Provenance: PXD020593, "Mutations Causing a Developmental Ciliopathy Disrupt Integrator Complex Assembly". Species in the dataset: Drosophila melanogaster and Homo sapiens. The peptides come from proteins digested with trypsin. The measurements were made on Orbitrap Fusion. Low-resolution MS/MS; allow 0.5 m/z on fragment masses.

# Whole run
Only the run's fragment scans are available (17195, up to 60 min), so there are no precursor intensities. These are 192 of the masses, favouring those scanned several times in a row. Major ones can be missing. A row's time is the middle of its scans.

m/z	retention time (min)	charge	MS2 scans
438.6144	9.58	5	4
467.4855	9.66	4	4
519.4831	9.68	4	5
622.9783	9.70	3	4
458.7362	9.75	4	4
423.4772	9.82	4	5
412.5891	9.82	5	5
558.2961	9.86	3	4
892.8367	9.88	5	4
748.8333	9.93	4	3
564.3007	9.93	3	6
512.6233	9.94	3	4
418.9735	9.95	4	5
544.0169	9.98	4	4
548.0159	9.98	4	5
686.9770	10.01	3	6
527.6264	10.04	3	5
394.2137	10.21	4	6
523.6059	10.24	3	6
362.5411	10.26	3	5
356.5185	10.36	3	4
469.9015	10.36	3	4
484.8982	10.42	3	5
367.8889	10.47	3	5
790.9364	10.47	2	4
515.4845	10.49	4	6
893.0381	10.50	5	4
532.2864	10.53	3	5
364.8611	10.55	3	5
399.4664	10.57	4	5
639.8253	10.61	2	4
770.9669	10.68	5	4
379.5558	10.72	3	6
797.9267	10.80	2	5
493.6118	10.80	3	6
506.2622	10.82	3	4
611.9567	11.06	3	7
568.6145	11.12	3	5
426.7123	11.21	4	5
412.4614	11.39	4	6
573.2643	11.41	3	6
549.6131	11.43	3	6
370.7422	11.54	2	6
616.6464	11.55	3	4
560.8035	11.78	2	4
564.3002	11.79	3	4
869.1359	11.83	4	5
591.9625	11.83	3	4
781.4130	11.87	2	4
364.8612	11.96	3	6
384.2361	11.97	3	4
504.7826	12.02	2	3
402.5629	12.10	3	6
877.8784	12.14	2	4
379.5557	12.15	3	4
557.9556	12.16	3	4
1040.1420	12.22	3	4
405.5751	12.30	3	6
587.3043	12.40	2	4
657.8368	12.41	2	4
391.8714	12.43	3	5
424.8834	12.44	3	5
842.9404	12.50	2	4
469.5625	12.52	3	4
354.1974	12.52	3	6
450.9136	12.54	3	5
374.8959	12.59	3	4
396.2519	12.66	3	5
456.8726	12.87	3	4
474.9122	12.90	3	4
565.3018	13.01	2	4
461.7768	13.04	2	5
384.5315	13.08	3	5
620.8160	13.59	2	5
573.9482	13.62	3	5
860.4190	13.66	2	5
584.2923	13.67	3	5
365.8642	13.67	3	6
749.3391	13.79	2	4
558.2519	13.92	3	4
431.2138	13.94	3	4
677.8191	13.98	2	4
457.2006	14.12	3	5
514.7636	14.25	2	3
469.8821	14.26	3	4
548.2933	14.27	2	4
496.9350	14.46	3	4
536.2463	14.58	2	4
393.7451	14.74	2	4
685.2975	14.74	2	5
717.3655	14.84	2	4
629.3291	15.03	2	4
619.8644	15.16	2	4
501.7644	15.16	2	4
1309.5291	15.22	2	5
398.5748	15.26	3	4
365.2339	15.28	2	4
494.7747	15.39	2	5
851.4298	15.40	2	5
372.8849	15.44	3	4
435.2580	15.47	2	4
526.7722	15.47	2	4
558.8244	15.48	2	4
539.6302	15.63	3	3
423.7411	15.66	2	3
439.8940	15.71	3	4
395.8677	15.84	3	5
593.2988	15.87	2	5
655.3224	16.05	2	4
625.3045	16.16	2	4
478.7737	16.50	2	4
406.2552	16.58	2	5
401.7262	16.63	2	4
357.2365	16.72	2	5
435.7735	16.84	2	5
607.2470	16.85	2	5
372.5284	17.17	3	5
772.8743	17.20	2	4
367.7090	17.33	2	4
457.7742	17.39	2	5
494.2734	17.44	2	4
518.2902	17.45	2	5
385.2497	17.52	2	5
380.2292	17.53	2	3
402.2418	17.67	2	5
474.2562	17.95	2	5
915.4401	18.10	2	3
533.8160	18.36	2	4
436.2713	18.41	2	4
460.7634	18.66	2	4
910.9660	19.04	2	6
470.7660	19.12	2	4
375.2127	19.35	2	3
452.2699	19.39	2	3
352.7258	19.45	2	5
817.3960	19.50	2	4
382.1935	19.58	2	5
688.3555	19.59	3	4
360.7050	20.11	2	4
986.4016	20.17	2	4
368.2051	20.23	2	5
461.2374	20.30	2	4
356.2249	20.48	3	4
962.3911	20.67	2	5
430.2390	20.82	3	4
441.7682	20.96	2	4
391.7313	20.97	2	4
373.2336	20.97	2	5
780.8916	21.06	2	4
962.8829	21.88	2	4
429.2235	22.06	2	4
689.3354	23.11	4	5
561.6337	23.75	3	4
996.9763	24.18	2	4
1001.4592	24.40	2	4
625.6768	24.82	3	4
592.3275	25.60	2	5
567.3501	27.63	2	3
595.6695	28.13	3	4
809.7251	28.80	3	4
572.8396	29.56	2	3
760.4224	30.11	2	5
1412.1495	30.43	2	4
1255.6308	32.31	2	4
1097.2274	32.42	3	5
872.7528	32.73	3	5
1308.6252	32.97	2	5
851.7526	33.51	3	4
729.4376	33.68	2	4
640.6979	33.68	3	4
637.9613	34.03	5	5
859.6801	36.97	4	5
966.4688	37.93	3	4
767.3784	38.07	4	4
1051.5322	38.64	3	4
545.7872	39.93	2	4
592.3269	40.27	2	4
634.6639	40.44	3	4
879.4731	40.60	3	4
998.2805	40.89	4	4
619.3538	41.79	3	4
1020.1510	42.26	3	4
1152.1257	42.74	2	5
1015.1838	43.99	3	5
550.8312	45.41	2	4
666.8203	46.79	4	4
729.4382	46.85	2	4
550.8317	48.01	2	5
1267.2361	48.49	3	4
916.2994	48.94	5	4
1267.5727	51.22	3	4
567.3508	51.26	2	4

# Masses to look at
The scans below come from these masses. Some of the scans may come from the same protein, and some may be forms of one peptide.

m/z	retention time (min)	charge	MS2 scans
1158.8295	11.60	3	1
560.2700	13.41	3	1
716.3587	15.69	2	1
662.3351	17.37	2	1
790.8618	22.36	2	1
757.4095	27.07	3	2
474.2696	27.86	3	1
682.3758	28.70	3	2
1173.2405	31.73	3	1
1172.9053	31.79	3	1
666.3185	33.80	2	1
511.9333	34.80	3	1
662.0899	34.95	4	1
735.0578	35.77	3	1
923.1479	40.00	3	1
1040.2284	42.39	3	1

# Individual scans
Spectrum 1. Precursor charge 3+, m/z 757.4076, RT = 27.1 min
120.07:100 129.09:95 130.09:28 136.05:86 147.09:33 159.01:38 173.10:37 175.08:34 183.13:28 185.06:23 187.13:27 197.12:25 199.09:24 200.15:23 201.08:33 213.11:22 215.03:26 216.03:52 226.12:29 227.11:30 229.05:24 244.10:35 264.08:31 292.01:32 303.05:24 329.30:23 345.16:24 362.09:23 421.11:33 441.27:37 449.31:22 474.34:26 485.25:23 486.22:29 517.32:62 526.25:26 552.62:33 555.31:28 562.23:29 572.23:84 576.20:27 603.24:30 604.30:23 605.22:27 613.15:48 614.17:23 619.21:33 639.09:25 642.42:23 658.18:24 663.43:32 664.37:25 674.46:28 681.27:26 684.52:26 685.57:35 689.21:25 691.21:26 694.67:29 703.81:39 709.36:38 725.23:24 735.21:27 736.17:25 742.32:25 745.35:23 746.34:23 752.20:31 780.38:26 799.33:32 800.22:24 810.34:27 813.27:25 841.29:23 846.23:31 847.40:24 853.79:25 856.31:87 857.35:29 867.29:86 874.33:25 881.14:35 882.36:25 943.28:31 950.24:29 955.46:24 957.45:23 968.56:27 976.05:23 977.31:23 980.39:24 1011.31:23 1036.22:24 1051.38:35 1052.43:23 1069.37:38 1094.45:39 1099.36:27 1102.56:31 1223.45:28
Rank 1: IRNPAEEASTVFVGNLPINTK
ID confidence: very high
Source protein: FI22814p1 (CG12288-RA, S5NID7)
Marked peaks:
ion	m/z
y1	147.09
y3	362.09
y5	572.23
y7	799.33
y8	856.31
y9	955.46
y10	1102.56
b6	681.27
b7	810.34
b8	881.14
b8^2+	441.27
b9	968.56
b10	1069.37
b12^2+	658.18
b10-18^2+	526.25
immonium F	120.07
y8 13C	857.35

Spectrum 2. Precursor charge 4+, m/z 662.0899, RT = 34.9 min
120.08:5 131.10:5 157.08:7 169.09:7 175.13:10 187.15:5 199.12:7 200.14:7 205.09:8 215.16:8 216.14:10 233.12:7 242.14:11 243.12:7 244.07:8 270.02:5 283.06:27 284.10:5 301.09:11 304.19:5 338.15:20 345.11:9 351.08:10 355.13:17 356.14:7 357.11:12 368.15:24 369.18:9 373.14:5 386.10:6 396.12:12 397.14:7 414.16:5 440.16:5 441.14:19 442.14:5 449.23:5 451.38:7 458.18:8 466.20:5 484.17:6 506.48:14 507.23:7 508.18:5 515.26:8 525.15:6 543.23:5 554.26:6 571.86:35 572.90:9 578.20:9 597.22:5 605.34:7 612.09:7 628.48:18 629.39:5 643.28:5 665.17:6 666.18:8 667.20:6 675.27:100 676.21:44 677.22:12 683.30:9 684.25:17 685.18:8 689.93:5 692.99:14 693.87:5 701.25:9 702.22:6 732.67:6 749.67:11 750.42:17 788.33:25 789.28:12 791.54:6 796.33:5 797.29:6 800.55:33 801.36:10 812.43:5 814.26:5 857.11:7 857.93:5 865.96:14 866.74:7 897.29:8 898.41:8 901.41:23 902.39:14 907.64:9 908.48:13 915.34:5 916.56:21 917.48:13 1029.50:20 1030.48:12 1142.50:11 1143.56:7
Rank 1: EGNIESALTMTNELLQLLPHHER
ID confidence: very high
Source protein: procollagen-proline 4-dioxygenase (PH4alphaEFB, Q9VA69)
Marked peaks:
ion	m/z
y1	175.13
y2	304.19
y3	441.14
y4	578.20
y5	675.27
y5^2+	338.15
y6	788.33
y7	901.41
y8	1029.50
y9	1142.50
y9^2+	571.86
y10^2+	628.48
y11^2+	692.99
y13^2+	800.55
y14^2+	865.96
y15^2+	916.56
b2	187.15
b3	301.09
b4	414.16
b5	543.23
b7	701.25
b8	814.26
b9	915.34
y1-18	157.08
b3-18	283.06
b4-18	396.12
b5-18	525.15
b7-18	683.30
b7-17	684.25
b8-18	796.33
b8-17	797.29
b9-18	897.29
y3 13C	442.14
y5 13C	676.21
b7-17 13C	685.18
y6 13C	789.28
y7 13C	902.39
y8 13C	1030.48
y9 13C	1143.56

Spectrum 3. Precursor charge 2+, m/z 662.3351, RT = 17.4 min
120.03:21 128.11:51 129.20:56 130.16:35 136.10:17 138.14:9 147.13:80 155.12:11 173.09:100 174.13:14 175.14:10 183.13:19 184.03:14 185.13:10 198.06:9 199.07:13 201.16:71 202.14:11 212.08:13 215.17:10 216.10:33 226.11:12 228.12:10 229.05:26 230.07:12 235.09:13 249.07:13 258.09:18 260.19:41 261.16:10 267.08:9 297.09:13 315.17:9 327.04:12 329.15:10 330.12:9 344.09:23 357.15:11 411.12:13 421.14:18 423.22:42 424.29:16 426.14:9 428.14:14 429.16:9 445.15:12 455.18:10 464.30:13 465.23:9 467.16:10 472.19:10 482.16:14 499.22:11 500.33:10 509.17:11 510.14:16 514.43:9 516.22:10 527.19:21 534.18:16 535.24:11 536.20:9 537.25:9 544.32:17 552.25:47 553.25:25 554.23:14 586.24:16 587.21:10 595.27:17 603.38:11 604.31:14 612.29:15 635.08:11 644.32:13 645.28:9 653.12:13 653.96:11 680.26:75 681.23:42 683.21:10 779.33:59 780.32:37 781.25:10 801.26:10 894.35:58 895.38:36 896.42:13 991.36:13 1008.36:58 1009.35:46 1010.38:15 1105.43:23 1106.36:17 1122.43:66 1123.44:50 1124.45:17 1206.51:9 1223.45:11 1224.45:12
Rank 1: not identified

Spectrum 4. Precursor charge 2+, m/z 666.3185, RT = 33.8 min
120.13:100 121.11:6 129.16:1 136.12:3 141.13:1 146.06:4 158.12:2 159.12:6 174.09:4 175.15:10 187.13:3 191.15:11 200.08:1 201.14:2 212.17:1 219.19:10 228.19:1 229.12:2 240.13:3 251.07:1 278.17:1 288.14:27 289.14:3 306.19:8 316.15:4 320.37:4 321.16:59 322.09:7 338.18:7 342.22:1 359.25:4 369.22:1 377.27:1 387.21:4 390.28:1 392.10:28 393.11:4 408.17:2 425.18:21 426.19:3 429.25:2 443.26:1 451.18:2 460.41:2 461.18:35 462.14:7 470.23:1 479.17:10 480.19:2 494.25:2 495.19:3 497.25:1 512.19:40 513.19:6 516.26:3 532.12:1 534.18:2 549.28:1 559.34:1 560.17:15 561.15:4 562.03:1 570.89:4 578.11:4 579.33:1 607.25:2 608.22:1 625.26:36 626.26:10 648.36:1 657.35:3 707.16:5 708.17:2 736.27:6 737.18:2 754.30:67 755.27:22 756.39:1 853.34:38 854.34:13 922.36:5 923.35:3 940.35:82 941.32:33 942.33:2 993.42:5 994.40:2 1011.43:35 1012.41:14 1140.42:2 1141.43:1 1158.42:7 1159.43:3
Rank 1: [+42.0106]-MFASVELSSYR
ID confidence: very high
Source protein: Nuclear cap-binding protein subunit 2 (Cbp20, Q9V3L6)
Marked peaks:
ion	m/z
y1	175.15
y2	338.18
y3	425.18
y4	512.19
y5	625.26
y6	754.30
y7	853.34
y8	940.35
y9	1011.43
y10	1158.42
b1	174.09
b2	321.16
b3	392.10
b4	479.17
b5	578.11
b6	707.16
y4-17	495.19
y6-18	736.27
y8-18	922.36
y9-18	993.42
b4-18	461.18
b5-18	560.17
a1	146.06
precursor-18^2+	657.35
immonium F	120.13
immonium Y	136.12
b3 13C	393.11
y3 13C	426.19
b4-18 13C	462.14
b4 13C	480.19
y4 13C	513.19
b5-18 13C	561.15
y5 13C	626.26
b6 13C	708.17
y6-18 13C	737.18
y6 13C	755.27
y7 13C	854.34
y8 13C	941.32
y9 13C	1012.41
y10 13C	1159.43

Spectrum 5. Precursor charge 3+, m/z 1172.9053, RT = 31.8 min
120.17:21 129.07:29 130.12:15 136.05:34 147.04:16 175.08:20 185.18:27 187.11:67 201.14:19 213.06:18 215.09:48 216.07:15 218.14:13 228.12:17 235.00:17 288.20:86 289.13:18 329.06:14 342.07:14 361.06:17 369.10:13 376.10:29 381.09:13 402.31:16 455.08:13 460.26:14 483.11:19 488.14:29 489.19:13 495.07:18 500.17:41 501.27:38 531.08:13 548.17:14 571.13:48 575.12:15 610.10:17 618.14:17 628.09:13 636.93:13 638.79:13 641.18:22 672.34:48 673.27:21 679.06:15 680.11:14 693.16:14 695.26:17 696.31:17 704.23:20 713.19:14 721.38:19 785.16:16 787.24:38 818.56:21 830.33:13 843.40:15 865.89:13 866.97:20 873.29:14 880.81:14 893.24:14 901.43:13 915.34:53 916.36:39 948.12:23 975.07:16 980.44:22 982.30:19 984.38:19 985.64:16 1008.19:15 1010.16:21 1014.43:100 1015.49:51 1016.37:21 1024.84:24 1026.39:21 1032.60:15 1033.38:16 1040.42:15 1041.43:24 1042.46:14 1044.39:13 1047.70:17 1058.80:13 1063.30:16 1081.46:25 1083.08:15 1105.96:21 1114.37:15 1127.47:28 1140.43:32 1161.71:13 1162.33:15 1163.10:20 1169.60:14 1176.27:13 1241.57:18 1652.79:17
Rank 1: TLSGFSQTQMLPHTGYVYYSQIVQDTAPDLR
ID confidence: high
Source protein: U4/U6 small nuclear ribonucleoprotein Prp31 (Prp31, Q9VUM1)
Marked peaks:
ion	m/z
y1	175.08
y2	288.20
y4	500.17
y5	571.13
y6	672.34
y7	787.24
y8	915.34
y9	1014.43
y10	1127.47
b2	215.09
b7	721.38
b10	1081.46
b5-18	488.14
b7-17	704.23
a2	187.11
immonium Y	136.05
b5-18 13C	489.19
y6 13C	673.27
y8 13C	916.36
y9 13C	1015.49

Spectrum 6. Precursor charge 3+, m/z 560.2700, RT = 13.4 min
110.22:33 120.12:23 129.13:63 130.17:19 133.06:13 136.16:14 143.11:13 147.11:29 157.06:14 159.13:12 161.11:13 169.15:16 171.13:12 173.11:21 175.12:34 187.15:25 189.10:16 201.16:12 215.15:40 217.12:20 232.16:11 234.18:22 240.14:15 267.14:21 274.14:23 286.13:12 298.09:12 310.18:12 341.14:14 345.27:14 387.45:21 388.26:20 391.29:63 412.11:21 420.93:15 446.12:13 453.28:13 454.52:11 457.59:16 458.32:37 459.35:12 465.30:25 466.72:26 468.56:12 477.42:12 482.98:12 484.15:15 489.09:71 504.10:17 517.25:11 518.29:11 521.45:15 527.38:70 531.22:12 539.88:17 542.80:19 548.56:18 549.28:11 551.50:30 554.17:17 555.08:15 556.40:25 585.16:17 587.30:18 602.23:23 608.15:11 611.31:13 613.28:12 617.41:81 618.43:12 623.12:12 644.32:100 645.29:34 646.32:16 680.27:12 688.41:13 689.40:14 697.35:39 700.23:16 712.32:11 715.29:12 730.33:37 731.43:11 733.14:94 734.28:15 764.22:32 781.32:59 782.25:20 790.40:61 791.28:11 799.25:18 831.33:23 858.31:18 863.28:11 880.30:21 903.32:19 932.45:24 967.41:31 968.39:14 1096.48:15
Rank 1: VDAC[+57.0215]HESVHGEIGLR
ID confidence: very high
Source protein: U4/U6 small nuclear ribonucleoprotein Prp31 (Prp31, Q9VUM1)
Marked peaks:
ion	m/z
y1	175.12
y3	345.27
y4	458.32
y5	587.30
y6	644.32
y7	781.32
y7^2+	391.29
y9	967.41
y9^2+	484.15
y10	1096.48
y11^2+	617.41
y12^2+	697.35
y13^2+	733.14
y13^3+	489.09
y14^2+	790.40
y14^3+	527.38
b2	215.15
b3	286.13
b4	446.12
b6	712.32
b7	799.25
b11^2+	611.31
y1-18	157.06
a2	187.15
y8 or b8-18	880.30
immonium H	110.22
y4 13C	459.35
y6 13C	645.29
y7 13C	782.25
y9 13C	968.39

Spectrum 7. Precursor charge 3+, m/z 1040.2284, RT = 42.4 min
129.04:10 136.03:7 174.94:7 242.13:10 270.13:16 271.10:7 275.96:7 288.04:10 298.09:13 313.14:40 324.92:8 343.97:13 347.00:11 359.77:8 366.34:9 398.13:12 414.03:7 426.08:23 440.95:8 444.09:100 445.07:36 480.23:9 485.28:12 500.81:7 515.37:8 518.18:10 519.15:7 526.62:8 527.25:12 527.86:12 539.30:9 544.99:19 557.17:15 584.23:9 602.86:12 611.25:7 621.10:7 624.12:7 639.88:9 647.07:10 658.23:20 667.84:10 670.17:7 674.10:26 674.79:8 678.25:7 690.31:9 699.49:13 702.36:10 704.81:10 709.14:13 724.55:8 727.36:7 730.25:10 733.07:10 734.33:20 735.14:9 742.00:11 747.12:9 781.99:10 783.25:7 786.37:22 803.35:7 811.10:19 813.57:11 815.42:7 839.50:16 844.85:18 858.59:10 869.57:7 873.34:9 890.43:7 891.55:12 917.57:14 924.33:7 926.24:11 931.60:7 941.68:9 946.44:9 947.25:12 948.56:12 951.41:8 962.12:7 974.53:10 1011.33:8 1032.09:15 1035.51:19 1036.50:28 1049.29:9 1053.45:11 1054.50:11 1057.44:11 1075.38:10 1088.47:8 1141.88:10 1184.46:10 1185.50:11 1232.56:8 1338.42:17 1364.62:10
Rank 1: LQAILTQATIMIVSVTASTTQGTMLTPAEK
ID confidence: very high
Source protein: U4/U6 small nuclear ribonucleoprotein Prp31 (Prp31, Q9VUM1)
Marked peaks:
ion	m/z
y2	275.96
y3	347.00
y4	444.09
y5	544.99
y6	658.23
y8	890.43
y9	947.25
y10	1075.38
y13	1364.62
b2	242.13
b3	313.14
b5	539.30
b8	839.50
b10	1053.45
b11	1184.46
y1-18	129.04
y8-17	873.34
y10-18	1057.44
b10-18	1035.51
b10-17	1036.50
b4 or y4-18	426.08
y5-18 or b10^2+	527.25
y4 13C	445.07

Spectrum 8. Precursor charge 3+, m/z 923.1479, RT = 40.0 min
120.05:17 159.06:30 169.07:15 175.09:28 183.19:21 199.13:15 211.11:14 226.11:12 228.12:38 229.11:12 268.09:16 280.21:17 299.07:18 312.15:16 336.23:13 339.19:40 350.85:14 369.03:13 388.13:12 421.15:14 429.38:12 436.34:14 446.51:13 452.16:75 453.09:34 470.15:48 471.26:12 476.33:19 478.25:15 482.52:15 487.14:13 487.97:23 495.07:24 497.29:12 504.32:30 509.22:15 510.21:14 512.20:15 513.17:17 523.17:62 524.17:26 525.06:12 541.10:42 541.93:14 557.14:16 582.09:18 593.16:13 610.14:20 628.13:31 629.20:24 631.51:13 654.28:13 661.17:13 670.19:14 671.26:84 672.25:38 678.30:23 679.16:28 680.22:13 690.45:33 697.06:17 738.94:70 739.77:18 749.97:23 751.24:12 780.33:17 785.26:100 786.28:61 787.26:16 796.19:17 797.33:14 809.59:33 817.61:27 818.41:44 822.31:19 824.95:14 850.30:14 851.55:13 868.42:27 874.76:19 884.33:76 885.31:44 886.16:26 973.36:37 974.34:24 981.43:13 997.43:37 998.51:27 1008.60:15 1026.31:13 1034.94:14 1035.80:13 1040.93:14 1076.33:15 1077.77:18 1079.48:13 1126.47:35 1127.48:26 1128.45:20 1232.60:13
Rank 1: [-17.0265]-QISGTASSVAFTPLQGLEIVNPQAAER
ID confidence: very high
Source protein: U4/U6 small nuclear ribonucleoprotein Prp31 (Prp31, Q9VUM1)
Marked peaks:
ion	m/z
y1	175.09
y6	671.26
y6^2+	336.23
y7	785.26
y8	884.33
y9	997.43
y10	1126.47
y15^2+	818.41
y16^2+	868.42
b4	369.03
b5	470.15
b6	541.10
b7	628.13
b25^2+	1232.60
y5-17	557.14
b5-18	452.16
b6-18	523.17
b7-18	610.14
a6	513.17
immonium F	120.05
b5 13C	471.26
b6 13C	541.93
y7 13C	786.28
y9 13C	998.51
y10 13C	1127.48

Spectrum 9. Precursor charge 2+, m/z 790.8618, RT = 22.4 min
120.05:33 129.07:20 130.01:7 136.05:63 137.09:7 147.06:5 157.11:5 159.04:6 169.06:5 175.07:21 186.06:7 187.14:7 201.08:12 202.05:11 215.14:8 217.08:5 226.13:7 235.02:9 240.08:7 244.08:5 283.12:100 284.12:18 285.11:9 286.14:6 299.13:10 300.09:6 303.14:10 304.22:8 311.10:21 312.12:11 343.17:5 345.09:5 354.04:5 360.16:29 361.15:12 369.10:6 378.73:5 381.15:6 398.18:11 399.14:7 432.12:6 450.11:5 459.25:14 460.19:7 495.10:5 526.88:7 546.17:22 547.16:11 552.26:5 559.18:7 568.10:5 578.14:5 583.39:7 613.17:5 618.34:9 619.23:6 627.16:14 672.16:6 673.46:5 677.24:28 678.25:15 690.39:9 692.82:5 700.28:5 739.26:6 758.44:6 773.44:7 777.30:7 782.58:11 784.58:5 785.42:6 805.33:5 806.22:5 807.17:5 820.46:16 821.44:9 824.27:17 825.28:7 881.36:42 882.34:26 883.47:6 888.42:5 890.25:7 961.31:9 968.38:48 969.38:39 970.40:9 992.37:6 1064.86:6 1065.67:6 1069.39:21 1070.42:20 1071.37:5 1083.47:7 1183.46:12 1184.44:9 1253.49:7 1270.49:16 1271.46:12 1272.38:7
Rank 1: YFSNTSGFMSVGQR
ID confidence: very high
Source protein: U4/U6 small nuclear ribonucleoprotein Prp31 (Prp31, Q9VUM1)
Marked peaks:
ion	m/z
y1	175.07
y2	303.14
y3	360.16
y4	459.25
y5	546.17
y6	677.24
y7	824.27
y8	881.36
y9	968.38
y10	1069.39
y11	1183.46
y12	1270.49
b2	311.10
b3	398.18
b5	613.17
b6	700.28
y1-18	157.11
y3-17	343.17
y7-18	806.22
y12-17	1253.49
b4-17	495.10
b7-18	739.26
a2	283.12
a6	672.16
immonium F	120.05
y5 13C	547.16
y6 13C	678.25
y7 13C	825.28
y8 13C	882.34
y11 13C	1184.44
y12 13C	1271.46

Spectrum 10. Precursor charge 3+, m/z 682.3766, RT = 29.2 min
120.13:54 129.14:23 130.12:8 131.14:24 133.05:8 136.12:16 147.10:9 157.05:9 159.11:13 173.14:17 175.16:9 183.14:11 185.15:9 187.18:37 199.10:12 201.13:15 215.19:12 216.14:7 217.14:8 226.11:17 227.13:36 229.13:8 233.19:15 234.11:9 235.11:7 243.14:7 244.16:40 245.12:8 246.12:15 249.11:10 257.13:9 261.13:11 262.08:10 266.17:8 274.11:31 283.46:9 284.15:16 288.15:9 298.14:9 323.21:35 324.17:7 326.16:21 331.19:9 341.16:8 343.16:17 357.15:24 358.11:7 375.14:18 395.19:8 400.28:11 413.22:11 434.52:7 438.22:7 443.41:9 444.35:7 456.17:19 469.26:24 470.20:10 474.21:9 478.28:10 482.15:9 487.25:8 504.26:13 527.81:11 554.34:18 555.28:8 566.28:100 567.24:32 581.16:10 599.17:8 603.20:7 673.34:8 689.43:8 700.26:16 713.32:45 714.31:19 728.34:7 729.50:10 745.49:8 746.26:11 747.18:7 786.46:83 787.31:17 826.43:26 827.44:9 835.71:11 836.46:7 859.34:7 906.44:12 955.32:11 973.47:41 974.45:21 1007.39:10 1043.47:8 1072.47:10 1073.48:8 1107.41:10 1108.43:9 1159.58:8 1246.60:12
Rank 1: PQM[+15.9949]TFGRLQGISPKIMPK
ID confidence: moderate
Marked peaks:
ion	m/z
y1	147.10
y2	244.16
y3	375.14
y6	713.32
y14^2+	786.46
b2	226.11
b3^2+	187.18
b4	474.21
y1-18	129.14
y2-17	227.13
b4-18	456.17
b5-18	603.20
y3-18 or y6^2+	357.15
immonium F	120.13
y6 13C	714.31

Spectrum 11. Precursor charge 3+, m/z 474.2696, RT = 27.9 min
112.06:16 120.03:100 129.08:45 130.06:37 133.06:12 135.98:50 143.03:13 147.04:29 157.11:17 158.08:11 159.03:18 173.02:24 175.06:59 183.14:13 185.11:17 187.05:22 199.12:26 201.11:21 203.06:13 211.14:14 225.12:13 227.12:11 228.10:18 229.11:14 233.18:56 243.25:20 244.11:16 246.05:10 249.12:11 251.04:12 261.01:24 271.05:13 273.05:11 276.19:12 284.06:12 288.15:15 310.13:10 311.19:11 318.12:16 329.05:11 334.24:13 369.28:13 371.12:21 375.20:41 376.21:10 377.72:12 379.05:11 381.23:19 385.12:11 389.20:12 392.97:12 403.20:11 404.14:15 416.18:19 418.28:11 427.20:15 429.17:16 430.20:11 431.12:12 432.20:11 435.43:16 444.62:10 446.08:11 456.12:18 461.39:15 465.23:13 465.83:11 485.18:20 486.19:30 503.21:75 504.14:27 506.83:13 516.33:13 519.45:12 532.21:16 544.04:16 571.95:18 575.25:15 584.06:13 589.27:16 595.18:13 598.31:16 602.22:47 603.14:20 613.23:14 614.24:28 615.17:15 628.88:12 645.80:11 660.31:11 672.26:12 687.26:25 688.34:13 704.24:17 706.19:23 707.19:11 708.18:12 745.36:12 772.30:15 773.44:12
Rank 1: LFQPYGLVQSIR
ID confidence: very high
Source protein: FI22814p1 (CG12288-RA, S5NID7)
Marked peaks:
ion	m/z
y1	175.06
y2	288.15
y3	375.20
y4	503.21
y5	602.22
y7	772.30
b2	261.01
b3	389.20
b4	486.19
b6	706.19
y4-18	485.18
b3-18	371.12
a2	233.18
immonium F	120.03
immonium Y	135.98
y3 13C	376.21
y4 13C	504.14
y5 13C	603.14
b6 13C	707.19

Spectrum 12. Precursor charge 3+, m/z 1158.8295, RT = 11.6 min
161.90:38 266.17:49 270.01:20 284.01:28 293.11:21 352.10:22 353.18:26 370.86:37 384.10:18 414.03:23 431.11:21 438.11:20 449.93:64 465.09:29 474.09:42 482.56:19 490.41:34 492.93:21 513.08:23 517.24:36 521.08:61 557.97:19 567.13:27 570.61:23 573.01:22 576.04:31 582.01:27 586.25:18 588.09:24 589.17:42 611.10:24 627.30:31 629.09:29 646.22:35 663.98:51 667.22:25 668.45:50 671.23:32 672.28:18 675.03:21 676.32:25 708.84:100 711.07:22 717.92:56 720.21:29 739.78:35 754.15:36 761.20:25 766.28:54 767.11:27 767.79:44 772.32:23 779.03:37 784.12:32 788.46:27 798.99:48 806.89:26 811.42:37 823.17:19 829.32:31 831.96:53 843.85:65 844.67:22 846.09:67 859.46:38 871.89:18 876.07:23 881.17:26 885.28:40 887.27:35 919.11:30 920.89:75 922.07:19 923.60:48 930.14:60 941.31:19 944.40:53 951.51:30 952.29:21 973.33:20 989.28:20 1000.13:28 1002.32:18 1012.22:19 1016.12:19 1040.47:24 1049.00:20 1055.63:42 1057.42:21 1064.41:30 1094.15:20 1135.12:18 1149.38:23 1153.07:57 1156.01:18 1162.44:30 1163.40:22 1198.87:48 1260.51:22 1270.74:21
Rank 1: no peptide assigned

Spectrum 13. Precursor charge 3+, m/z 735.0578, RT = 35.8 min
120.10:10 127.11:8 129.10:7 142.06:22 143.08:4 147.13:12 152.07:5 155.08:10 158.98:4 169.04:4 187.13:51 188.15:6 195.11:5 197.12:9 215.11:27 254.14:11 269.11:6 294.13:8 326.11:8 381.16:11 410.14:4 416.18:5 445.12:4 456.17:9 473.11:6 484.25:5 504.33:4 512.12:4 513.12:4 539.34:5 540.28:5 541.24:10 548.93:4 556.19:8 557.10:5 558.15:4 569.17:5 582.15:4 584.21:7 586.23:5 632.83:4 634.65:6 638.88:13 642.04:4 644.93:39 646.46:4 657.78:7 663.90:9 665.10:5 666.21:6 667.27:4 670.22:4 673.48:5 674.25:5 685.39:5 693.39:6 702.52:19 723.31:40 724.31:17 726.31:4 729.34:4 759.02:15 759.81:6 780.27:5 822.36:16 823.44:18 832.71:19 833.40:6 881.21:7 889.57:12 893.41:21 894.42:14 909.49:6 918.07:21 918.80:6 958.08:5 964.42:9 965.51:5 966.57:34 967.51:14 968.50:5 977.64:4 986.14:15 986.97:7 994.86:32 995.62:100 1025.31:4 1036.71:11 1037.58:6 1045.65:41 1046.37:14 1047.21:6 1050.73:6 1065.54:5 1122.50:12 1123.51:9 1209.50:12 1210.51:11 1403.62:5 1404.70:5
Rank 1: no peptide assigned

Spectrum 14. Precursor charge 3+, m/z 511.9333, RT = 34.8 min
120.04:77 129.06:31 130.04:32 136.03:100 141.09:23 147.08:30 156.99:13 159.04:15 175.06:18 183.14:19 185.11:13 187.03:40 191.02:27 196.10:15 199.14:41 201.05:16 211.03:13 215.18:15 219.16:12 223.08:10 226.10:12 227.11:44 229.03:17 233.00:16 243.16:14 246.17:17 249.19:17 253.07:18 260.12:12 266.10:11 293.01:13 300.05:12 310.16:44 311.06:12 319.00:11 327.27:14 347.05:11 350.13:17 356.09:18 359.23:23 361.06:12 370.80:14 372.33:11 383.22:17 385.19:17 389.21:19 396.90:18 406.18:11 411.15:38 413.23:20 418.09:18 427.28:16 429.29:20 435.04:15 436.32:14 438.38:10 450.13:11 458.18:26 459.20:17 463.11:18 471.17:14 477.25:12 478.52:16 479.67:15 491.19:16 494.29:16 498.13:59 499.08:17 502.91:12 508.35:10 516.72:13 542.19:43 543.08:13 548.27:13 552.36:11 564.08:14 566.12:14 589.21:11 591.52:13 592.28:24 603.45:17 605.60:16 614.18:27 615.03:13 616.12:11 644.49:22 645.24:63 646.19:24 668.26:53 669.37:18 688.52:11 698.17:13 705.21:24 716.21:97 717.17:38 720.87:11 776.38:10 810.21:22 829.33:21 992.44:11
Rank 1: ADILEYLAFSTYK
ID confidence: very high
Source protein: procollagen-proline 4-dioxygenase (PH4alphaEFB, Q9VA69)
Marked peaks:
ion	m/z
y1	147.08
y2	310.16
y3	411.15
y4	498.13
y5	645.24
y6	716.21
y7	829.33
y8	992.44
b2	187.03
b3	300.05
b4	413.23
b5	542.19
b6	705.21
y1-18	129.06
y1-17	130.04
a2	159.04
immonium F	120.04
immonium Y	136.03
y4 13C	499.08
b5 13C	543.08
y5 13C	646.19
y6 13C	717.17

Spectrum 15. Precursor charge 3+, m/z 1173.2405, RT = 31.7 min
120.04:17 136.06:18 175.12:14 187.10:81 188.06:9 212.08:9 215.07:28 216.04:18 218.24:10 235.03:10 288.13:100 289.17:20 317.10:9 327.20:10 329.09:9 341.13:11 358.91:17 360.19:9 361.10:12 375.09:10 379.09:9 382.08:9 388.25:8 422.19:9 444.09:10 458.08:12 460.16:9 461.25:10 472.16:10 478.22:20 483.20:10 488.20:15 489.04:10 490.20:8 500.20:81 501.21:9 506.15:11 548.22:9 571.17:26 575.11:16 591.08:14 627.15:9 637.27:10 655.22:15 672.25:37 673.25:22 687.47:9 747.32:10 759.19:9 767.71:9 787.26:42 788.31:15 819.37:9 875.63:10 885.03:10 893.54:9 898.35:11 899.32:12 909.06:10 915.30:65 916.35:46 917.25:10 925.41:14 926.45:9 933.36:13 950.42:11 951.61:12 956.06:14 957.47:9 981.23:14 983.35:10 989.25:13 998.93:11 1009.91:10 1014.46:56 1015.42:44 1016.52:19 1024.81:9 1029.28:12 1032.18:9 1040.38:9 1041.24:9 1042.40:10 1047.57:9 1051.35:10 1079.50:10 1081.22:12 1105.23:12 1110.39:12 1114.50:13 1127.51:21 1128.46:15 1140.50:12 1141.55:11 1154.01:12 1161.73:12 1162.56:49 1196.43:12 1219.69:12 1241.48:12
Rank 1: TLSGFSQTQMLPHTGYVYYSQIVQDTAPDLR isolated at M+1
ID confidence: very low
Lower-ranked matches: TLSGFSQTQMLPHTGYVYYSQIVQ[+0.9840]DTAPDLR (very low); TLSGFSQTQMLPHTGYVYYSQ[+0.9840]IVQDTAPDLR (very low)
Source protein: U4/U6 small nuclear ribonucleoprotein Prp31 (Prp31, Q9VUM1)
Marked peaks, assuming the first:
ion	m/z
y1	175.12
y2	288.13
y4	500.20
y5	571.17
y6	672.25
y7	787.26
y8	915.30
y9	1014.46
y10	1127.51
y20^2+	1162.56
b2	215.07
b5	506.15
b9	950.42
y4-17	483.20
y6-17	655.22
y8-17	898.35
b4-18	341.13
b5-18	488.20
b9-17	933.36
a2	187.10
immonium F	120.04
immonium Y	136.06
y4 13C	501.21
y7 13C	788.31
y8 13C	916.35
y9 13C	1015.42
y10 13C	1128.46

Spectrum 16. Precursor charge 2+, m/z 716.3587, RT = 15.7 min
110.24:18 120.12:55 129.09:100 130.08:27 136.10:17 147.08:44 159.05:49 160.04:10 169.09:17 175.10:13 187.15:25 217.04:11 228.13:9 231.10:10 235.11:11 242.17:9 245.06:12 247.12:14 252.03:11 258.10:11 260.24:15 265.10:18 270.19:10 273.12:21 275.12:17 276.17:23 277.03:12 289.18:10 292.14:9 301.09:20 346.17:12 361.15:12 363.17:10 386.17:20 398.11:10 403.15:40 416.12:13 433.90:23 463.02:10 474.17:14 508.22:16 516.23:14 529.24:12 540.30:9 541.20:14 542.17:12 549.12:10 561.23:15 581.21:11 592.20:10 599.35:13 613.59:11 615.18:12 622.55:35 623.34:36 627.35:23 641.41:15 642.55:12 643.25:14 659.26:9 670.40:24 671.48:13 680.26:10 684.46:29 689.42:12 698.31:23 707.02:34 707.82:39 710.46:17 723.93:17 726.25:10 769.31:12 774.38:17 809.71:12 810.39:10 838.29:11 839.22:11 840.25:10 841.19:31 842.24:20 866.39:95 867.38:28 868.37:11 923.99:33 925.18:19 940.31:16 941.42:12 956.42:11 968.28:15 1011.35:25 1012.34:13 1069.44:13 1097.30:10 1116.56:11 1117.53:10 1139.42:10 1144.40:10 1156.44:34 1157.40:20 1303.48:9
Rank 1: M[+15.9949]PAC[+57.0215]NVQVLGAQK
ID confidence: very high
Source protein: U4/U6 small nuclear ribonucleoprotein Prp31 (Prp31, Q9VUM1)
Marked peaks:
ion	m/z
y1	147.08
y2	275.12
y3	346.17
y4	403.15
y5	516.23
y9	956.42
y10	1116.56
b2	245.06
b6	689.42
y1-18	129.09
y2-17	258.10
y4-17	386.17
b10-17	1069.44
a1	120.12
a2	217.04
precursor-18^2+	707.82

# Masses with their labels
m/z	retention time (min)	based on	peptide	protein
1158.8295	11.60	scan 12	unlabelled	-
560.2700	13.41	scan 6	VDAC[+57.0215]HESVHGEIGLR	Prp31
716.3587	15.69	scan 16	M[+15.9949]PAC[+57.0215]NVQVLGAQK	Prp31
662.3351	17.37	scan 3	unlabelled	-
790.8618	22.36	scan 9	YFSNTSGFMSVGQR	Prp31
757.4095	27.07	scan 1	IRNPAEEASTVFVGNLPINTK	FI22814p1 (S5NID7)
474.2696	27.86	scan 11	LFQPYGLVQSIR	FI22814p1 (S5NID7)
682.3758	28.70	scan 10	PQM[+15.9949]TFGRLQGISPKIMPK (uncertain)	-
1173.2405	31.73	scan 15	TLSGFSQTQMLPHTGYVYYSQIVQDTAPDLR isolated at M+1 (modification uncertain)	Prp31
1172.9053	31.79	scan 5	TLSGFSQTQMLPHTGYVYYSQIVQDTAPDLR	Prp31
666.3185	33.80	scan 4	[+42.0106]-MFASVELSSYR	Cbp20
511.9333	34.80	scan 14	ADILEYLAFSTYK	PH4alphaEFB
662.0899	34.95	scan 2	EGNIESALTMTNELLQLLPHHER	PH4alphaEFB
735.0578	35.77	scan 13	unlabelled	-
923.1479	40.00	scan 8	[-17.0265]-QISGTASSVAFTPLQGLEIVNPQAAER	Prp31
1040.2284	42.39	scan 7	LQAILTQATIMIVSVTASTTQGTMLTPAEK	Prp31

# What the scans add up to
- Scans 1 and 11: 2 peptides of FI22814p1 (CG12288-RA, S5NID7). These scans cover residues 159-179 and 186-197 of its 447 residues.
- Scans 2 and 14: 2 peptides of procollagen-proline 4-dioxygenase (PH4alphaEFB, Q9VA69). These scans cover residues 214-249 of its 550 residues.
- Scans 5, 6, 7, 8, 9, 15 and 16: 6 peptides of U4/U6 small nuclear ribonucleoprotein Prp31 (Prp31, Q9VUM1). These scans cover residues 163-192, 252-264, 266-296, 313-327, 451-477 and 486-499 of its 501 residues.